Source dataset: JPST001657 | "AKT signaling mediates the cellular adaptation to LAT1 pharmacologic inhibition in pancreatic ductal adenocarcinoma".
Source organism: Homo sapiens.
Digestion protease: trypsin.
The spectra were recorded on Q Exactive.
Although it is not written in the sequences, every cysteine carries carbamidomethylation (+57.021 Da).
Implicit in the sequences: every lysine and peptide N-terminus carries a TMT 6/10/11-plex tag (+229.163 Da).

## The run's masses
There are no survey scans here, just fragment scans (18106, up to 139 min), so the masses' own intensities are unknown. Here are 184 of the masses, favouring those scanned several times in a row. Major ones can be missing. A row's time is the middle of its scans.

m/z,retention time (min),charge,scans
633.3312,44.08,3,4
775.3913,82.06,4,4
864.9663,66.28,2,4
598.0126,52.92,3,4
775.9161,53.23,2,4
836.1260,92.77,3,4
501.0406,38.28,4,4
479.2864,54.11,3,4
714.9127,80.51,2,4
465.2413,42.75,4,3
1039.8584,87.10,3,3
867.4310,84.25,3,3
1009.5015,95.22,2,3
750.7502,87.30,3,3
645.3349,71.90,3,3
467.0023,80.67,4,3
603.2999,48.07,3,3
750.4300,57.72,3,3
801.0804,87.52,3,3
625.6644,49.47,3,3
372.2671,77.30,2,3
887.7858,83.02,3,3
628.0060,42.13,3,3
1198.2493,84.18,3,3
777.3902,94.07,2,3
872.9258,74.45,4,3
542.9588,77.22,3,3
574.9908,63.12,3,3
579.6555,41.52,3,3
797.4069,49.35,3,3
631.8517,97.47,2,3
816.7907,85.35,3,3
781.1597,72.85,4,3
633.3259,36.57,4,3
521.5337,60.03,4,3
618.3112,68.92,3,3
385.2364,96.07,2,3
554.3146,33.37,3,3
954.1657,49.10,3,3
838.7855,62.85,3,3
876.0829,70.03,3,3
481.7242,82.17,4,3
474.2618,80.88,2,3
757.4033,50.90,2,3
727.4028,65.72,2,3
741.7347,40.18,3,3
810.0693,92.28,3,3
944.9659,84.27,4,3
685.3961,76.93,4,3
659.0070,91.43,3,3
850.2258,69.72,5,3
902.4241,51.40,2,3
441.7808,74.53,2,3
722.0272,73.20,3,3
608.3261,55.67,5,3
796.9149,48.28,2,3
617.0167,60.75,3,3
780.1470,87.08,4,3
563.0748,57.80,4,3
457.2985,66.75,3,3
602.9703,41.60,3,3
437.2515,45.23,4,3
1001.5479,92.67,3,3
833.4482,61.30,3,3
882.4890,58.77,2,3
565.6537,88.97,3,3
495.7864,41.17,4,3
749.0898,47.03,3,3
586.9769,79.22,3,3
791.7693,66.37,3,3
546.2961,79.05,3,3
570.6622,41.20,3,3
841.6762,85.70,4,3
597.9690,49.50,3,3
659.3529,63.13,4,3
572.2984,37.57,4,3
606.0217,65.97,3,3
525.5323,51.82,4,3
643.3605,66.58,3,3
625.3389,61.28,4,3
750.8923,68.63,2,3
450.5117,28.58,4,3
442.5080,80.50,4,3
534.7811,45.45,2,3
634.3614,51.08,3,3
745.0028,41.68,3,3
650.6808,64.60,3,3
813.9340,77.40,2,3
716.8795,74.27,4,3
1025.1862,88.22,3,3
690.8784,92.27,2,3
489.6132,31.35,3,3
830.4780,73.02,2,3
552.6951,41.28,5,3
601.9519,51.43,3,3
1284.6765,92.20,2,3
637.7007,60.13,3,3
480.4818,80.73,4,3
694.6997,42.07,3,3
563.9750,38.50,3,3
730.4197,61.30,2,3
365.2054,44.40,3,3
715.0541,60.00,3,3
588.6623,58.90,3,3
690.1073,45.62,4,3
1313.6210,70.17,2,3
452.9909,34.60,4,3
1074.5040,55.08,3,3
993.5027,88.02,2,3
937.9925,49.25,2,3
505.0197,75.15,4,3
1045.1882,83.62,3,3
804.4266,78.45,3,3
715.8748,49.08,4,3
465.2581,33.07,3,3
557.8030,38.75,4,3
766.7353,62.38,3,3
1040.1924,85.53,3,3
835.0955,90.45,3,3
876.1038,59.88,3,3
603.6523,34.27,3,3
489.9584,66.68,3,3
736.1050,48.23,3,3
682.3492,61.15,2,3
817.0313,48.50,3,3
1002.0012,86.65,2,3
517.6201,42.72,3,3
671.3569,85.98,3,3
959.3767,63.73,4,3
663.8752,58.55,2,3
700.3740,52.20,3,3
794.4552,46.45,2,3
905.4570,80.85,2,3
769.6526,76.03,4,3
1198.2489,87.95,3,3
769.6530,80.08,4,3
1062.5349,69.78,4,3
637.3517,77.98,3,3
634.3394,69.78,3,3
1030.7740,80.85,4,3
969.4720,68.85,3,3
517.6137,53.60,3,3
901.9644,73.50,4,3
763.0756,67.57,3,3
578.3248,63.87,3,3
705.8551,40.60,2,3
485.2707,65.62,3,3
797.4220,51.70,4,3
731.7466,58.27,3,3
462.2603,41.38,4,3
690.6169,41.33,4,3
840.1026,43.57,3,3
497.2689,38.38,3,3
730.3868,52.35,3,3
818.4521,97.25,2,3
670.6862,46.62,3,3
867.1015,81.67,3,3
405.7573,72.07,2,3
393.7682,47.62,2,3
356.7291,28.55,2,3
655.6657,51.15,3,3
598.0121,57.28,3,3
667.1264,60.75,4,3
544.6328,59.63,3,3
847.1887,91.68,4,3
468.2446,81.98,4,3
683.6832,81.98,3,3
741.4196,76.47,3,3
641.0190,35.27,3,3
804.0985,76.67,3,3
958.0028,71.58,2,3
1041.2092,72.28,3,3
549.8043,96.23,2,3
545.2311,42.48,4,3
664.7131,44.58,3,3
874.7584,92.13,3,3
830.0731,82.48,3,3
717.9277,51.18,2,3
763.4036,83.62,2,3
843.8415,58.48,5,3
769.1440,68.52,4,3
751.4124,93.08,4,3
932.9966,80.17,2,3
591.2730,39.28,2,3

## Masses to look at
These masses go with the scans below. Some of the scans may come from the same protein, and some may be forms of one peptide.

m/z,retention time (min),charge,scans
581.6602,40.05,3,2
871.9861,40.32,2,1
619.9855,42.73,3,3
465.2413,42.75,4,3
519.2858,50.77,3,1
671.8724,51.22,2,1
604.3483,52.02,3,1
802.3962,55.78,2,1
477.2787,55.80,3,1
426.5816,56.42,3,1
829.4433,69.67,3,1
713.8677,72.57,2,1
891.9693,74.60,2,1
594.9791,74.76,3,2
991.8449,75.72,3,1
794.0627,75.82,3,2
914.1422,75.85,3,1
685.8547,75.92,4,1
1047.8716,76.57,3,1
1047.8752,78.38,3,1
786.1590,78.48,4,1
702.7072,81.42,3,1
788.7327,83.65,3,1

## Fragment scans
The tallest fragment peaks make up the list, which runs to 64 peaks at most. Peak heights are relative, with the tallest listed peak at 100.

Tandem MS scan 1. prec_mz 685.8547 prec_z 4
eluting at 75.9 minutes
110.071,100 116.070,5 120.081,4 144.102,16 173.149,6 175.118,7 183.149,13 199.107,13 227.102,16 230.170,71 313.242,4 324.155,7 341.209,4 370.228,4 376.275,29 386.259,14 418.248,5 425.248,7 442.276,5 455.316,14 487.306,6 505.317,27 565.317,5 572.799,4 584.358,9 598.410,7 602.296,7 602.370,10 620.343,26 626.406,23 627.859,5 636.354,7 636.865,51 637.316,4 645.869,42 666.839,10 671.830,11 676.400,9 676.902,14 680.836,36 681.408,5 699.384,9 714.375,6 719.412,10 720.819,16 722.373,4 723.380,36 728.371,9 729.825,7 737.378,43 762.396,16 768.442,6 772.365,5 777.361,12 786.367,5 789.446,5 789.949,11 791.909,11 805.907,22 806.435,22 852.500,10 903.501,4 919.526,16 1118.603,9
Ranked matches: {"STFAGS(ph)PERESIHILSVDEK": 0.98}
Source protein: CWF19-like protein 2 (CWF19L2, Q2TBE0)
Explained peaks:
110.071,immonium H
230.170,tag ion
737.378,b12-H3PO4^2+
680.836,b11-H3PO4^2+
376.275,y1
505.317,y2
620.343,y3
806.435,y5
805.907,b13-H3PO4^2+
720.819,b11-H2O^2+
919.526,y6
227.102,internal PE
762.396,b6-H3PO4
199.107,internal PE-CO
777.361,b12-H2O^2+
719.412,y4
636.354,b4
729.825,b11^2+
487.306,y2-H2O
565.317,b3
786.367,b12^2+
418.248,b2
120.081,immonium F
637.316,b10-H3PO4^2+
572.799,b9-H3PO4^2+

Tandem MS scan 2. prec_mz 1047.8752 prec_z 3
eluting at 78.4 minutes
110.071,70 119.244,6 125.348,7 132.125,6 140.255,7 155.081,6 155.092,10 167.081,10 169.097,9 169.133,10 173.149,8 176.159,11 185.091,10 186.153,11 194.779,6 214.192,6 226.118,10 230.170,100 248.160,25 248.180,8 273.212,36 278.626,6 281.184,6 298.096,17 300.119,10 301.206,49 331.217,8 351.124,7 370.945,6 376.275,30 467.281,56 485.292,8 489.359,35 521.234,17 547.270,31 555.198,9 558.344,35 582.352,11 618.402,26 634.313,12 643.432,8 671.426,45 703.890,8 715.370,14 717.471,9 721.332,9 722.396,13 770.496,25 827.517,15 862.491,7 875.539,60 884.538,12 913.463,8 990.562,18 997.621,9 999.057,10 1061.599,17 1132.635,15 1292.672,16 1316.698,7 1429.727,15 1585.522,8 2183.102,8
Ranked matches: {"APSPT(ph)GPALISGASPVHCAADGTVELK": 0.80, "APS(ph)PTGPALISGASPVHCAADGTVELK": 0.10}
Source protein: Putative Polycomb group protein ASXL2 (ASXL2, Q76L83)
Explained peaks (first sequence):
230.170,tag ion
110.071,immonium H
875.539,y6
467.281,b3-H2O
301.206,b1
273.212,a1
489.359,y2
376.275,y1
618.402,y3
990.562,y7
1061.599,y8
298.096,internal HC
1292.672,y10
1132.635,y9
1429.727,b13
715.370,y11^2+
722.396,b6-H3PO4
226.118,internal GPA
167.081,internal PS-H2O
185.091,internal PS
717.471,y4
169.097,internal PA
485.292,b3
155.081,internal GP

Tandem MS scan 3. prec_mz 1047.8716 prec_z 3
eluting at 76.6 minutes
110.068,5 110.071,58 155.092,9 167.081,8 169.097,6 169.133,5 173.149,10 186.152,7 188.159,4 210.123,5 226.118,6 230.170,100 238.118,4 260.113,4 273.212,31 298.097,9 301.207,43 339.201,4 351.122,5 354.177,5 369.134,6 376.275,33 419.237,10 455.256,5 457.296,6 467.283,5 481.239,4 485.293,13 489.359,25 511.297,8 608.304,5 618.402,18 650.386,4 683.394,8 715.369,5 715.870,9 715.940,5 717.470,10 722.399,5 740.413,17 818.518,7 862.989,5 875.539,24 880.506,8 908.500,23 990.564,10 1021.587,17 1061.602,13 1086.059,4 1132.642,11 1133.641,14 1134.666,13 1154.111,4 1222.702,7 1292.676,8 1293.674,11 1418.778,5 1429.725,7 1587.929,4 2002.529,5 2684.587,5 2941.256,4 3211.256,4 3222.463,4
Ranked matches: {"APSPTGPALISGAS(ph)PVHCAADGTVELK": 0.80, "APSPTGPALIS(ph)GASPVHCAADGTVELK": 0.15}
Source protein: Putative Polycomb group protein ASXL2 (ASXL2, Q76L83)
Explained peaks (first sequence):
230.170,tag ion
110.071,immonium H
301.207,b1
376.275,y1
273.212,a1
489.359,y2
875.539,y6
908.500,b8
618.402,y3
740.413,b6
1021.587,b9
1133.641,y9 isotope
1134.666,b10
485.293,b3
1061.602,y8
1293.674,y10 isotope
1132.642,y9
717.470,y4
990.564,y7
298.097,internal HC
1292.676,y10
683.394,b5
880.506,a8
818.518,y5
1429.725,y11
226.118,internal GPA
169.097,internal PA
369.134,internal HCA
457.296,a3
1418.778,b14-H3PO4
715.369,y11^2+
722.399,b6-H2O
467.283,b3-H2O
339.201,internal GPAL

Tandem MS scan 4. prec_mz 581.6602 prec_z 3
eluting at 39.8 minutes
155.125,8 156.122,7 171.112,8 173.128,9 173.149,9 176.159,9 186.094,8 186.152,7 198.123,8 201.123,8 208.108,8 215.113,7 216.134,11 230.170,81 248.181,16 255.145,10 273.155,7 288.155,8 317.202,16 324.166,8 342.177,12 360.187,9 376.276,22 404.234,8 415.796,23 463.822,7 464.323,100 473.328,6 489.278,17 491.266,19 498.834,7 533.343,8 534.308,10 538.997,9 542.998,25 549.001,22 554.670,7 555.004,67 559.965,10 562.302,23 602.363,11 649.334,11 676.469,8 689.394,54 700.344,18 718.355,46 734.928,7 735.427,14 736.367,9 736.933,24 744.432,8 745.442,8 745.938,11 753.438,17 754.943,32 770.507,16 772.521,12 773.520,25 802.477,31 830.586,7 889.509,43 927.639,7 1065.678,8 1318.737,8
Ranked matches: {"SSSASS(ph)PPKK": 0.99}
Source protein: Methyl-CpG-binding protein 2 (MECP2, P51608)
Explained peaks:
464.323,y4^2+
230.170,tag ion
718.355,b6-H3PO4
415.796,y3^2+
562.302,b4
376.276,y1
549.001,precursor-H3PO4^3+
491.266,b3
317.202,b1
649.334,b5
534.308,a4
404.234,b2
927.639,y4
830.586,y3
498.834,y5-H3PO4^2+

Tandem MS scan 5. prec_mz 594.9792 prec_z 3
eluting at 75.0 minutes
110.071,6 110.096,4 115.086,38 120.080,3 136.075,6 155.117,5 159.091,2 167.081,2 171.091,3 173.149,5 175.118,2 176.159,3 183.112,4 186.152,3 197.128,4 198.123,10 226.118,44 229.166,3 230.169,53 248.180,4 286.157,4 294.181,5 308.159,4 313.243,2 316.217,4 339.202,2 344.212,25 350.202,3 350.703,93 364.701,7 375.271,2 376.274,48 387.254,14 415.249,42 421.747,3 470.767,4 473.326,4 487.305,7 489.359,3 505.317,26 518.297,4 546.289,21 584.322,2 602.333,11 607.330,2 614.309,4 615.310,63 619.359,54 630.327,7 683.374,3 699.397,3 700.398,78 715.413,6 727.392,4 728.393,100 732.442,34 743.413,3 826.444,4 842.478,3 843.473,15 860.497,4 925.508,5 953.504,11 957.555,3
Ranked matches: {"NAMS(ph)LPQLNEK": 0.99}
Source protein: Cdc42 effector protein 4 (CDC42EP4, Q9H3Q1)
Explained peaks:
728.393,b5-H3PO4
615.310,b4-H3PO4
619.359,y3
230.169,tag ion
376.274,y1
226.118,internal PQ
415.249,b2
732.442,y4
505.317,y2
344.212,b1
546.289,b3
843.473,y5-NH3
387.254,a2
953.504,b7-H3PO4
602.333,y3-NH3
198.123,internal PQ-CO
487.305,y2-H2O
715.413,y4-NH3
518.297,a3
860.497,y5
470.767,y6-NH3^2+
316.217,a1
957.555,y6
421.747,y5-H2O^2+
339.202,internal LPQ

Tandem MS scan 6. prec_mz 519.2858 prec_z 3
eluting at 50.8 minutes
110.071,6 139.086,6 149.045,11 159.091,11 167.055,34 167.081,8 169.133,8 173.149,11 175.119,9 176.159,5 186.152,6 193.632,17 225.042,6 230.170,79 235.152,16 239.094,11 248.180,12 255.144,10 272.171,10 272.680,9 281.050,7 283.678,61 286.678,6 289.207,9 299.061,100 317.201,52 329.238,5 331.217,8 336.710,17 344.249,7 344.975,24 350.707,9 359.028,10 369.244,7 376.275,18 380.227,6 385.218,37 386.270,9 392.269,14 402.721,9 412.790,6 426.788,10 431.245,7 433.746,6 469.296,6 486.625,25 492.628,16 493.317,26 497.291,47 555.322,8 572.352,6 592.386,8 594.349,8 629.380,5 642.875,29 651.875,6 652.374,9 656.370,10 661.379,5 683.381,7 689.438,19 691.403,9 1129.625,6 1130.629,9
Ranked matches: no peptide assigned

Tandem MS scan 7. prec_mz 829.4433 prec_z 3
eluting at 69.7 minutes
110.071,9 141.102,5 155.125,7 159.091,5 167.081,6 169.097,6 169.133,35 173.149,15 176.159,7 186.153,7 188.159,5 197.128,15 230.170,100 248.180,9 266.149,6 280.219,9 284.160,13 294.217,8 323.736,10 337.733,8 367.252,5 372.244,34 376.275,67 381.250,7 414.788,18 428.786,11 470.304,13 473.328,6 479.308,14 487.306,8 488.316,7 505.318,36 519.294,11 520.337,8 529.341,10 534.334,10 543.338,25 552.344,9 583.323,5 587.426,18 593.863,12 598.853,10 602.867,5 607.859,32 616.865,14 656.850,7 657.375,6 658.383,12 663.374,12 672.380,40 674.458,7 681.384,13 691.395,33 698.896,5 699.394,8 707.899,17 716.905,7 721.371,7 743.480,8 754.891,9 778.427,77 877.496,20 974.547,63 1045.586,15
Ranked matches: {"KSS(ph)LTQEEAPVSWEK": 0.95}
Source protein: Putative Polycomb group protein ASXL2 (ASXL2, Q76L83)
Explained peaks:
230.170,tag ion
778.427,y4
376.275,y1
974.547,y6
672.380,b8-H3PO4^2+
505.318,y2
169.133,internal PV-CO
372.244,b3-H3PO4^2+
691.395,y3
607.859,b7-H3PO4^2+
543.338,b6-H3PO4^2+
877.496,y5
587.426,b1
707.899,b9-H3PO4^2+
197.128,internal PV
1045.586,y7
479.308,b5-H3PO4^2+
284.160,internal PVS
519.294,b5-H2O^2+
428.786,b4-H3PO4^2+
487.306,y2-H2O
743.480,b3-H3PO4
337.733,b2^2+
294.217,b1^2+
721.371,b8^2+
656.850,b7^2+
674.458,b2
266.149,internal PVS-H2O
169.097,internal AP
141.102,internal AP-CO
583.323,b6-H2O^2+
159.091,immonium W

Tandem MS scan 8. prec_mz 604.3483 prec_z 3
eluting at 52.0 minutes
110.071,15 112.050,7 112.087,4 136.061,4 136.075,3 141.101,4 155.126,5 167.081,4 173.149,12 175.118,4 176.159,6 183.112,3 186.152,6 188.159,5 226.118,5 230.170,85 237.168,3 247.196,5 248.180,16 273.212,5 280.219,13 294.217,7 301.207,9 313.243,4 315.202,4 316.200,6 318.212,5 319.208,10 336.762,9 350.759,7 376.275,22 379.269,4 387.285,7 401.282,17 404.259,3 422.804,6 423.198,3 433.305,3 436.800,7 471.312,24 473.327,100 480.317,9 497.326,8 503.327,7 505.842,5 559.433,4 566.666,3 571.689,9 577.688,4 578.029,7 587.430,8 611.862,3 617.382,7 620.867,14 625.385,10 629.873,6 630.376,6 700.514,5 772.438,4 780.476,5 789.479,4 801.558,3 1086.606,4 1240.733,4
Ranked matches: {"KLTAS(ph)PSDPK": 0.99}
Source protein: Putative Polycomb group protein ASXL2 (ASXL2, Q76L83)
Explained peaks:
473.327,y2
230.170,tag ion
471.312,b5-H3PO4^2+
376.275,y1
401.282,b3^2+
620.867,b8-H3PO4^2+
571.689,precursor-H3PO4^3+
587.430,b1
436.800,b4^2+
350.759,b2^2+
294.217,b1^2+
700.514,b2
772.438,y5
1240.733,b8-H3PO4
559.433,a1
237.168,y2^2+
801.558,b3

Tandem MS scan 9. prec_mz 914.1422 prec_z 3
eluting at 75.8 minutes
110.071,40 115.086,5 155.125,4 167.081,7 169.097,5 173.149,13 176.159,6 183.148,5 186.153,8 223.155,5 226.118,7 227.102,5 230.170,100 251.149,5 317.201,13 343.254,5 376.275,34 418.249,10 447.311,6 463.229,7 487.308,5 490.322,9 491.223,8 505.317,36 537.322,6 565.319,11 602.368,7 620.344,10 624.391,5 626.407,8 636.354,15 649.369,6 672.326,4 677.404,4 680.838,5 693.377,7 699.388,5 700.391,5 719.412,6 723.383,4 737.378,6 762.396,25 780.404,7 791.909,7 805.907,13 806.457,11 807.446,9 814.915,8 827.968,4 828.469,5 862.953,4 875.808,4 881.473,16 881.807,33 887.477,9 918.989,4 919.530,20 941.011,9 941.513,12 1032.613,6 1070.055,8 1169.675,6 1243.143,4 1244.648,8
Same neutral mass as scan 1, in a different charge state and at about the same time. Shared peaks include that scan's b2, b3, b4, y1, y2, y3, y4 and y6.
Ranked matches: {"STFAGS(ph)PERESIHILSVDEK": 0.85, "none of these": 0.15}
Source protein: CWF19-like protein 2 (CWF19L2, Q2TBE0)
Explained peaks:
230.170,tag ion
110.071,immonium H
505.317,y2
376.275,y1
881.807,precursor-H3PO4^3+ isotope
762.396,b6-H3PO4
919.530,y6
881.473,precursor-H3PO4^3+
636.354,b4
805.907,b13-H3PO4^2+
317.201,b1
941.513,y14^2+ isotope
565.319,b3
620.344,y3
418.249,b2
941.011,y14^2+
693.377,b5
1032.613,y7
537.322,a3
719.412,y4
737.378,b12-H3PO4^2+
1169.675,y8
223.155,internal IH-CO
251.149,internal IH
828.469,y12^2+ isotope
227.102,internal PE
487.308,y2-H2O
680.838,b11-H3PO4^2+
827.968,y12^2+
918.989,b15-H3PO4^2+

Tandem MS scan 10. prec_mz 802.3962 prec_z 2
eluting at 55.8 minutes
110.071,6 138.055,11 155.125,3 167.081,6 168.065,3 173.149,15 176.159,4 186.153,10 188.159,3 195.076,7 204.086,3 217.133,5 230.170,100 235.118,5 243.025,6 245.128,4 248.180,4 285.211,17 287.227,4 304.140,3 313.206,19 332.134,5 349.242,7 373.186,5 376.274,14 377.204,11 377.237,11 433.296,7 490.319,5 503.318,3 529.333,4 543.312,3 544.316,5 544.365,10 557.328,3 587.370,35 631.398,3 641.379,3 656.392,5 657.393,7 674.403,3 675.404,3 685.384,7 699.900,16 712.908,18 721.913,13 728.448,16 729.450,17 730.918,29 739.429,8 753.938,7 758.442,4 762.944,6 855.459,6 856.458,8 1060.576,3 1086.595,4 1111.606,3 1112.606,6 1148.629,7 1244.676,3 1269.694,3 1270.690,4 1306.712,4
Ranked matches: {"M(ox)PFQT(ph)SPGGK": 0.50, "M(ox)PFQTS(ph)PGGK": 0.40}
Source protein: Methyl-CpG-binding protein 2 (MECP2, P51608)
Explained peaks (first sequence):
230.170,tag ion
587.370,y4
376.274,y1
377.204,b1
433.296,y2
685.384,b4-CH4SO
656.392,y5-H2O
490.319,y3
557.328,b3-CH4SO
674.403,y5

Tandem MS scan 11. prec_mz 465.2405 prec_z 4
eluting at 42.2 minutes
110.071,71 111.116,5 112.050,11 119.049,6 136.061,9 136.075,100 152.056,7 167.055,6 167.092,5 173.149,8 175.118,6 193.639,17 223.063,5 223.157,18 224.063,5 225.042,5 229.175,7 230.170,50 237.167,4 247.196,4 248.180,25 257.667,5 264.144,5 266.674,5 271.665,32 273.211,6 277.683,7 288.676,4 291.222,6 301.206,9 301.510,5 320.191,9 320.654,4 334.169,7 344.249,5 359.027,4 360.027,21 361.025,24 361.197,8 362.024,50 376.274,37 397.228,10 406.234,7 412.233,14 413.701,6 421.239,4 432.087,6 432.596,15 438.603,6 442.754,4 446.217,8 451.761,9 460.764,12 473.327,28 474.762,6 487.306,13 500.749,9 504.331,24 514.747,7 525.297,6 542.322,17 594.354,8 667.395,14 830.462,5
Ranked matches: {"RSS(ph)PPGHYYQK": 0.85, "RS(ph)SPPGHYYQK": 0.10}
Source protein: OCIA domain-containing protein 1 (OCIAD1, Q9NX40)
Explained peaks (first sequence):
136.075,immonium Y
110.071,immonium H
230.170,tag ion
376.274,y1
271.665,b3-H3PO4^2+
504.331,y2
193.639,b1^2+
542.322,b3-H3PO4
667.395,y3
487.306,y2-NH3
397.228,b6-H3PO4^2+
320.191,b4-H3PO4^2+
446.217,b6^2+
514.747,b7^2+
830.462,y4
320.654,b3^2+

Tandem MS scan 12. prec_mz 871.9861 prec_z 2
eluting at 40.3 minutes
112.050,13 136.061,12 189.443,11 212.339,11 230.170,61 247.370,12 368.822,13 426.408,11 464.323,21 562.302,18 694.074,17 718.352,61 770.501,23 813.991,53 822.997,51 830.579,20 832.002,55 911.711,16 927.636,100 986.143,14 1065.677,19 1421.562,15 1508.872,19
Same neutral mass as scan 4, at another charge. The peaks in common include scan 4's b4, y3 and y4.
Ranked matches: {"SSSASS(ph)PPKK": 0.85, "none of these": 0.15}
Source protein: Methyl-CpG-binding protein 2 (MECP2, P51608)
Explained peaks:
927.636,y4
718.352,b6-H3PO4
230.170,tag ion
822.997,precursor-H3PO4^2+
830.579,y3
562.302,b4

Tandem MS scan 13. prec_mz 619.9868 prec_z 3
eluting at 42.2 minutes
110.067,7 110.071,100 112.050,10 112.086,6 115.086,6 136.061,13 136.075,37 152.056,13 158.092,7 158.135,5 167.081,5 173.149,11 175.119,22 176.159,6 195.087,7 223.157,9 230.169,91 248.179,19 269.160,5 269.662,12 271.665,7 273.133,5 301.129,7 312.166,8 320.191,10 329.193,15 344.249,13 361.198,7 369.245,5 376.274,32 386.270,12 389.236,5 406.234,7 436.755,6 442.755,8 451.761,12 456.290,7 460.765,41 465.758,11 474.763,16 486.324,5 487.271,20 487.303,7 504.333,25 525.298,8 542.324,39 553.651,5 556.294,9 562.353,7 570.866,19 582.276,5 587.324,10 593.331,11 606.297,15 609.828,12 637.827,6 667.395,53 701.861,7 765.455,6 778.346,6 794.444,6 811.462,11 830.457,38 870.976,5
The same neutral mass as scan 11, in a different charge state and at about the same time. Recurring here: that scan's y1, y2, y3 and y4.
Ranked matches: {"RSS(ph)PPGHYYQK": 0.80, "RS(ph)SPPGHYYQK": 0.10}
Source protein: OCIA domain-containing protein 1 (OCIAD1, Q9NX40)
Explained peaks (first sequence):
110.071,immonium H
230.169,tag ion
667.395,y3
542.324,b3-H3PO4
830.457,y4
136.075,immonium Y
376.274,y1
504.333,y2
609.828,y8^2+
386.270,b1
465.758,b7-H3PO4^2+
320.191,b4-H3PO4^2+
587.324,precursor-H3PO4^3+
195.087,internal GH
271.665,b3-H3PO4^2+
487.303,y2-NH3
301.129,internal HY
112.086,immonium R-NH3
273.133,internal HY-CO
486.324,y2-H2O

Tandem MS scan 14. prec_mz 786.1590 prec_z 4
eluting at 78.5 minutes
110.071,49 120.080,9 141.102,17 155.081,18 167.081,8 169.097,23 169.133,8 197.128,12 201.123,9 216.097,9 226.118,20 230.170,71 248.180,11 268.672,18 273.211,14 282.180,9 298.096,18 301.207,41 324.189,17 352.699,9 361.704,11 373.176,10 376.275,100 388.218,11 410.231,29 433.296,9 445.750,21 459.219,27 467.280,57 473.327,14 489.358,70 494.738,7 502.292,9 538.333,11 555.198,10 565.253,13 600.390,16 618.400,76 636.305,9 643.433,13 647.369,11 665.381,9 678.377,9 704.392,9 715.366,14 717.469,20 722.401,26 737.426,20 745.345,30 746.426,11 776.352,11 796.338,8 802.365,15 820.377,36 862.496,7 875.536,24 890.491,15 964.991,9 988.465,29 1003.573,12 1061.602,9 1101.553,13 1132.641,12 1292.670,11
Ranked matches: {"APS(ph)PTGPALISGASPVHCAADGTVELK": 0.99}
Source protein: Putative Polycomb group protein ASXL2 (ASXL2, Q76L83)
Explained peaks:
376.275,y1
618.400,y3
230.170,tag ion
489.358,y2
467.280,b3-H3PO4
110.071,immonium H
301.207,b1
820.377,b6
745.345,b5-H2O
988.465,b8
722.401,b6-H3PO4
875.536,y6
169.097,internal PA
226.118,internal GPA
717.469,y4
298.096,internal HC
155.081,internal GP
141.102,internal PA-CO
600.390,y3-H2O
890.491,b8-H3PO4
802.365,b6-H2O
273.211,a1
715.366,y11^2+
1101.553,b9
565.253,b3
1132.641,y9
1003.573,b9-H3PO4
197.128,internal PV
1292.670,y10
1061.602,y8
201.123,internal IS
282.180,internal PAL
216.097,internal SGA
665.381,b5-H3PO4
169.133,internal PV-CO

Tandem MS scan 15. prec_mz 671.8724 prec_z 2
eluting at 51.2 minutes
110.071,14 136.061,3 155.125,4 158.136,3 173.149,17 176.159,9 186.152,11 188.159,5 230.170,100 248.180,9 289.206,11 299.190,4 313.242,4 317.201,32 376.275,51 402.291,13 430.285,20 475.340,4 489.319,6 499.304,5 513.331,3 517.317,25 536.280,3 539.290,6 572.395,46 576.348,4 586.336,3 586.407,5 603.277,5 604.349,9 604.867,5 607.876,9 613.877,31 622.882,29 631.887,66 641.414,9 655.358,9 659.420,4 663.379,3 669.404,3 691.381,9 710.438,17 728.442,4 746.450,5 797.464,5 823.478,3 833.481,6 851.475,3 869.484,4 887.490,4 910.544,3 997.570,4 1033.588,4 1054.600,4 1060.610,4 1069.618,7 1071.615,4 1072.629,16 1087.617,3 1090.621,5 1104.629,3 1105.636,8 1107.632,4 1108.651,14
Ranked matches: {"SLSSS(ph)PVK": 0.95}
Source protein: Cdc42 effector protein 4 (CDC42EP4, Q9H3Q1)
Explained peaks:
230.170,tag ion
376.275,y1
572.395,y3
317.201,b1
622.882,precursor-H3PO4^2+
517.317,b3
430.285,b2
402.291,a2
289.206,a1
641.414,y4-H3PO4
604.349,b4
489.319,a3
499.304,b3-H2O
475.340,y2
869.484,b7-H3PO4
728.442,y5-H3PO4
586.336,b4-H2O

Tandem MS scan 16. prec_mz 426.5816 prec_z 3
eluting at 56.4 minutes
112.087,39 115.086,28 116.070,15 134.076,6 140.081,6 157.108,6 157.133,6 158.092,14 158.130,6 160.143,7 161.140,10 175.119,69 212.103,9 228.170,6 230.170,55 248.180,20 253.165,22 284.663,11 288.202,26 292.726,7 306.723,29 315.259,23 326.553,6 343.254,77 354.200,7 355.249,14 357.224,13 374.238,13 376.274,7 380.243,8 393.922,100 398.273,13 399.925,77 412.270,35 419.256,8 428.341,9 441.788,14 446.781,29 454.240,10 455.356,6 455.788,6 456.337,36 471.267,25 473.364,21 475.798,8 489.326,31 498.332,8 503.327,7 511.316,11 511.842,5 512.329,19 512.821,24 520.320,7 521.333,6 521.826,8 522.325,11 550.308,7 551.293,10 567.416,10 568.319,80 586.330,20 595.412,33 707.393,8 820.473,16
Ranked matches: {"LLRPNS(ph)LR": 0.99}
Source protein: MAP kinase-activating death domain protein (MADD, Q8WXG6)
Explained peaks:
393.922,precursor-H3PO4^3+
568.319,y5-H3PO4
343.254,b1
175.119,y1
230.170,tag ion
112.087,immonium R-NH3
456.337,b2
412.270,b5^2+
595.412,b3-NH3
446.781,b6-H3PO4^2+
306.723,b3^2+
288.202,y2
471.267,y4-H3PO4
315.259,a1
158.092,y1-NH3
355.249,b4^2+
357.224,y3-H3PO4
284.663,y5-H3PO4^2+
212.103,internal PN
428.341,a2
419.256,y7-H3PO4^2+
503.327,b7-H3PO4^2+
157.108,y1-H2O

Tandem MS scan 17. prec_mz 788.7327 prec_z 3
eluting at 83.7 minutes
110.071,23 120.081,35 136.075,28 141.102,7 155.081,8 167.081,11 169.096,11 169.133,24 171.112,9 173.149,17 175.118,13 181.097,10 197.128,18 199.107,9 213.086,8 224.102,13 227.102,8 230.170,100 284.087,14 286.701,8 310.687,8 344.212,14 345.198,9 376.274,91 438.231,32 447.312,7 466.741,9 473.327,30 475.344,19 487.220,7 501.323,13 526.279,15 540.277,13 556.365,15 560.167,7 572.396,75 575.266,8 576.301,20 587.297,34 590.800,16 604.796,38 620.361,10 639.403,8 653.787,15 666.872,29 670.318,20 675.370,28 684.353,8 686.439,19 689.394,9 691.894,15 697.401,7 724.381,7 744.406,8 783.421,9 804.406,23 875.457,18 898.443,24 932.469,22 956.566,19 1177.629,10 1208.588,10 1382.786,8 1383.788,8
Ranked matches: {"RSFS(ph)ADGFEMLQNPVK": 0.95}
Source protein: Retroelement silencing factor 1 (RESF1, Q9HCM1)
Explained peaks:
230.170,tag ion
376.274,y1
572.396,y3
604.796,b9-H3PO4^2+
120.081,immonium F
438.231,b6-H3PO4^2+
932.469,b7-H3PO4
670.318,b10-H3PO4^2+
475.344,y2
686.439,y4
875.457,b6-H3PO4
653.787,b9^2+
540.277,b8-H3PO4^2+
1208.588,b9-H3PO4
345.198,b4-H3PO4^2+
466.741,b7-H3PO4^2+
689.394,b4-H3PO4
286.701,y3^2+
310.687,b3^2+
487.220,b6^2+

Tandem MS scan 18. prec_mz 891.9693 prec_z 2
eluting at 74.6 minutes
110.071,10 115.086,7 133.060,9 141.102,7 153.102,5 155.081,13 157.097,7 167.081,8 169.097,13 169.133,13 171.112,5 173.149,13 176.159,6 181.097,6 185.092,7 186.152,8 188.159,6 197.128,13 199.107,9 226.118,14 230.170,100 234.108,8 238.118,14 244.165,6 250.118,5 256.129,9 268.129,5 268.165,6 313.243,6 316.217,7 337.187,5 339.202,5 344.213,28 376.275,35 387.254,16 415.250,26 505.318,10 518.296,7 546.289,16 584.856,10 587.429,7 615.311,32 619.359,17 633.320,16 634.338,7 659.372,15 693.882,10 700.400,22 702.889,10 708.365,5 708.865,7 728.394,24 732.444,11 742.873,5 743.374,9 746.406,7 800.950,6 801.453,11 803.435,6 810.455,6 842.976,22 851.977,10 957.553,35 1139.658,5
Same neutral mass as scan 5, at another charge and at about the same time. Recurring here: scan 5's b1, b2, b3, y1, y2, y3, y4 and y6.
Ranked matches: {"NAMS(ph)LPQLNEK": 0.99}
Source protein: Cdc42 effector protein 4 (CDC42EP4, Q9H3Q1)
Explained peaks:
230.170,tag ion
376.275,y1
957.553,y6
615.311,b4-H3PO4
344.213,b1
415.250,b2
728.394,b5-H3PO4
842.976,precursor-H3PO4^2+
619.359,y3
546.289,b3
387.254,a2
732.444,y4
505.318,y2
316.217,a1
518.296,a3
339.202,internal LPQ
1139.658,y8-H3PO4

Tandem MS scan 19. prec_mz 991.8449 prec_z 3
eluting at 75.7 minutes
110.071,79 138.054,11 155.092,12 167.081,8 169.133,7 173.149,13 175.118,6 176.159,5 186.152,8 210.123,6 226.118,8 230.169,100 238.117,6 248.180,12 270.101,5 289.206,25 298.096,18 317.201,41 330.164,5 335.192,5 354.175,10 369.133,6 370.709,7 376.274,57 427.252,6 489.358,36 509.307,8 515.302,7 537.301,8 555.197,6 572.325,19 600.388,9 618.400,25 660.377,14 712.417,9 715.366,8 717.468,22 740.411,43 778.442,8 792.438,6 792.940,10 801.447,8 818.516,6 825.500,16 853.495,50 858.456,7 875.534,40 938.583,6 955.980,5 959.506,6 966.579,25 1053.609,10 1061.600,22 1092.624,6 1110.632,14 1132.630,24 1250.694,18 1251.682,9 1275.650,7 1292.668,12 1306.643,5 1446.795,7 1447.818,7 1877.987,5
Relative to scan 14, the neutral mass is about 168.09 Da lighter. The peaks in common include that scan's y2, y3, y4, y6, y8, y9, y10 and y11^2+.
Ranked matches: {"SPTGPALISGAS(ph)PVHCAADGTVELK": 0.99}
Source protein: Putative Polycomb group protein ASXL2 (ASXL2, Q76L83)
Explained peaks:
230.169,tag ion
110.071,immonium H
376.274,y1
853.495,b7
740.411,b6
317.201,b1
875.534,y6
489.358,y2
966.579,b8
289.206,a1
618.400,y3
1132.630,y9
1061.600,y8
717.468,y4
572.325,b4
298.096,internal HC
1250.694,b12-H3PO4
825.500,a7
1110.632,b10
1292.668,y10
1053.609,b9
792.940,b15-H3PO4^2+ isotope
600.388,y3-H2O
712.417,a6
715.366,y11^2+
537.301,internal PTGPAL
226.118,internal GPA
515.302,b3
1275.650,y10-NH3
818.516,y5
938.583,a8
792.438,b15-H3PO4^2+
1092.624,b10-H2O
369.133,internal HCA
330.164,internal TVE
270.101,internal HC-CO

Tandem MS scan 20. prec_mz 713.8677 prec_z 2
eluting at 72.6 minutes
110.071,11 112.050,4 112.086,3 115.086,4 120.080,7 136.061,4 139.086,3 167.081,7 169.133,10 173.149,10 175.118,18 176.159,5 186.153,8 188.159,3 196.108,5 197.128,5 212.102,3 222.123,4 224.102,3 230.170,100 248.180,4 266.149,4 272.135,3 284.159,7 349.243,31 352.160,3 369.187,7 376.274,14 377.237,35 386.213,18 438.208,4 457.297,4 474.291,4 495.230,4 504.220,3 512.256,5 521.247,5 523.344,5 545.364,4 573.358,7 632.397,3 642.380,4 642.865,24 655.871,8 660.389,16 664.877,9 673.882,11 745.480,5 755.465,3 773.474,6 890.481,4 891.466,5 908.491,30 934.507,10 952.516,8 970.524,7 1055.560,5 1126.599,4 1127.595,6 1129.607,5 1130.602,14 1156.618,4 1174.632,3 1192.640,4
Ranked matches: {"FPVSITS(ph)PNR": 0.90, "FPVSIT(ph)SPNR": 0.10}
Source protein: Putative Polycomb group protein ASXL2 (ASXL2, Q76L83)
Explained peaks (first sequence):
230.170,tag ion
377.237,b1
349.243,a1
386.213,y3
175.118,y1
660.389,b4
664.877,precursor-H3PO4^2+
952.516,y9-H3PO4
573.358,b3
369.187,y3-NH3
284.159,internal PVS
120.080,immonium F
773.474,b5
745.480,a5
266.149,internal PVS-H2O
545.364,a3
642.380,b4-H2O
474.291,b2
755.465,b5-H2O
632.397,a4
112.086,immonium R-NH3
272.135,y2-NH3

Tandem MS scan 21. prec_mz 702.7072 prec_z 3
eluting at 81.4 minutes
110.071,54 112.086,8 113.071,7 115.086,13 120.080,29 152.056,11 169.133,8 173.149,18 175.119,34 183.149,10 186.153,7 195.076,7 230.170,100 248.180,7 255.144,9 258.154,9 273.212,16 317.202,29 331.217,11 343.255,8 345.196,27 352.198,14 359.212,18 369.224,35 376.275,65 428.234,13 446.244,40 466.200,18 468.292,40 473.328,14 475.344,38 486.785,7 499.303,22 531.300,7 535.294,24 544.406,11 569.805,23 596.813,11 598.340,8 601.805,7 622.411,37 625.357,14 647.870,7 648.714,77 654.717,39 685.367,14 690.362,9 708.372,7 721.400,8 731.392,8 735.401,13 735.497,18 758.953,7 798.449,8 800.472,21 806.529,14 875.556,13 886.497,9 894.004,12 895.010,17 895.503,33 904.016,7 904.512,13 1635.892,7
Ranked matches: {"DM(ox)LGS(ph)LRDSALFVK": 0.60, "DM(ox)LGSLRDS(ph)ALFVK": 0.40}
Source protein: Cdc42 effector protein 4 (CDC42EP4, Q9H3Q1)
Explained peaks (first sequence):
230.170,tag ion
376.275,y1
475.344,y2
622.411,y3
120.080,immonium F
317.202,a1
345.196,b1
735.497,y4
806.529,y5
875.556,y6-H2O
428.234,b2-CH4SO
112.086,immonium R-NH3
598.340,b4-CH4SO
758.953,y12-H3PO4^2+
601.805,b9-H3PO4^2+

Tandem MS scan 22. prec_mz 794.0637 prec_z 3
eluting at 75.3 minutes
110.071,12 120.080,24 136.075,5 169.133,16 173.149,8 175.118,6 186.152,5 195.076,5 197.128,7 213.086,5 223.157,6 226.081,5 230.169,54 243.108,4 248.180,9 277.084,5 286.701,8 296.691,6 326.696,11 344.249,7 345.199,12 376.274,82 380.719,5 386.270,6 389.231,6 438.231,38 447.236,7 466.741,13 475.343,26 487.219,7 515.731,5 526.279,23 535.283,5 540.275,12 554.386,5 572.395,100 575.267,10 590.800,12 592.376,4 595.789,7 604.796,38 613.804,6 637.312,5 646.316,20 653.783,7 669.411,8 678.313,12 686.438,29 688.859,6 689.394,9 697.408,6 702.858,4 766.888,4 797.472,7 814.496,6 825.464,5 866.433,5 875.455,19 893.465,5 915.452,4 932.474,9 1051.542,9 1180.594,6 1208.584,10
Compared with scan 17, the neutral mass is about 15.99 Da heavier. The peaks in common include scan 17's b6^2+, b9^2+, y1, y2, y3, y3^2+ and y4.
Ranked matches: {"RSFS(ph)ADGFEM(ox)LQNPVK": 0.80, "RS(ph)FSADGFEM(ox)LQNPVK": 0.20}
Source protein: Retroelement silencing factor 1 (RESF1, Q9HCM1)
Explained peaks (first sequence):
572.395,y3
376.274,y1
230.169,tag ion
604.796,b9-H3PO4^2+
438.231,b6-H3PO4^2+
686.438,y4
475.343,y2
120.080,immonium F
875.455,b6-H3PO4
169.133,internal PV-CO
466.741,b7-H3PO4^2+
345.199,b4-H3PO4^2+
540.275,b8-H3PO4^2+
678.313,b10-H3PO4^2+
1208.584,b9-H3PO4
932.474,b7-H3PO4
689.394,b4-H3PO4
669.411,y4-NH3
286.701,y3^2+
487.219,b6^2+
797.472,y5-NH3
653.783,b9^2+
197.128,internal PV
814.496,y5
386.270,b1
515.731,b7^2+
380.719,b5-H3PO4^2+
554.386,y3-H2O
277.084,internal EM(ox)
243.108,internal QN
592.376,a3

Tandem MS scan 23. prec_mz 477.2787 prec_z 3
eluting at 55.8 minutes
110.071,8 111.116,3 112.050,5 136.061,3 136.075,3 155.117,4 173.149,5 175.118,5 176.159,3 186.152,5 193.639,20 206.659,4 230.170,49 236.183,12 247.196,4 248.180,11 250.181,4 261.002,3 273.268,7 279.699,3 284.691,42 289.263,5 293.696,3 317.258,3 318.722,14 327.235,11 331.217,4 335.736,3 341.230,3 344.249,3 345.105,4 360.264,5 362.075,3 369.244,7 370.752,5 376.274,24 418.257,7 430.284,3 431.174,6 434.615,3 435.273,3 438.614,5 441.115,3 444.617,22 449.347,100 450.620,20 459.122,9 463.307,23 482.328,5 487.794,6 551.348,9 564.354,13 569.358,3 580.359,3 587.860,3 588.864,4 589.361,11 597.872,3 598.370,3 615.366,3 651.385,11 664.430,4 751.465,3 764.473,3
Ranked matches: {"RLS(ph)LSTSK": 0.99}
Source protein: Delta-1-pyrroline-5-carboxylate synthase (ALDH18A1, P54886)
Explained peaks:
230.170,tag ion
284.691,b3-H3PO4^2+
376.274,y1
463.307,y2
444.617,precursor-H3PO4^3+
193.639,b1^2+
564.354,y3
651.385,y4
482.328,b2-NH3
250.181,b2^2+
341.230,b4-H3PO4^2+
764.473,y5
435.273,b6-H3PO4^2+

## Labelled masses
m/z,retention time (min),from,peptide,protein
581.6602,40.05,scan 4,SSSASS(ph)PPKK,MECP2
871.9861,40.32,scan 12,SSSASS(ph)PPKK,MECP2
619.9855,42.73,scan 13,RSS(ph)PPGHYYQK (site uncertain),OCIAD1
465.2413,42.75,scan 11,RSS(ph)PPGHYYQK (site uncertain),OCIAD1
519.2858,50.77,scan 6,unknown,-
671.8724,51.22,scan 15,SLSSS(ph)PVK,CDC42EP4
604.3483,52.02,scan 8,KLTAS(ph)PSDPK,ASXL2
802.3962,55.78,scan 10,M(ox)PFQT(ph)SPGGK (site uncertain),MECP2
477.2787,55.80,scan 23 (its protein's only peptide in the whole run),RLS(ph)LSTSK,ALDH18A1 (rests on one peptide)
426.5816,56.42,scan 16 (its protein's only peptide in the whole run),LLRPNS(ph)LR,MADD (rests on one peptide)
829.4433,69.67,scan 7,KSS(ph)LTQEEAPVSWEK,ASXL2
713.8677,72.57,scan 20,FPVSITS(ph)PNR (site uncertain),ASXL2
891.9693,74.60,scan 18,NAMS(ph)LPQLNEK,CDC42EP4
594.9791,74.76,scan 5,NAMS(ph)LPQLNEK,CDC42EP4
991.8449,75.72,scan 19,SPTGPALISGAS(ph)PVHCAADGTVELK,ASXL2
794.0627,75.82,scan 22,RSFS(ph)ADGFEM(ox)LQNPVK (site uncertain),RESF1
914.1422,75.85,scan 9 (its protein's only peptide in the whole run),STFAGS(ph)PERESIHILSVDEK,CWF19L2 (rests on one peptide)
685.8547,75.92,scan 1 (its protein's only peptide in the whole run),STFAGS(ph)PERESIHILSVDEK,CWF19L2 (rests on one peptide)
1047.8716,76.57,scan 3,APSPTGPALISGAS(ph)PVHCAADGTVELK (site uncertain),ASXL2
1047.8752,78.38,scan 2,APSPT(ph)GPALISGASPVHCAADGTVELK (site uncertain),ASXL2
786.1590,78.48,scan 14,APS(ph)PTGPALISGASPVHCAADGTVELK,ASXL2
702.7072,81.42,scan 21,DM(ox)LGS(ph)LRDSALFVK (site uncertain),CDC42EP4
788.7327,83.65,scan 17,RSFS(ph)ADGFEMLQNPVK,RESF1

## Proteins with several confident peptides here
- Scans 2, 3, 7, 8, 14, 19 and 20: 5 peptides of Putative Polycomb group protein ASXL2 (ASXL2, Q76L83). These scans cover residues 391-400, 569-583, 642-651 and 832-858 of its 1435 residues.
- Scans 4, 10 and 12: 2 peptides of Methyl-CpG-binding protein 2 (MECP2, P51608). These scans cover residues 224-233 and 355-364 of its 486 residues.
- Scans 5, 15, 18 and 21: 3 peptides of Cdc42 effector protein 4 (CDC42EP4, Q9H3Q1). These scans cover residues 101-125 and 138-145 of its 356 residues.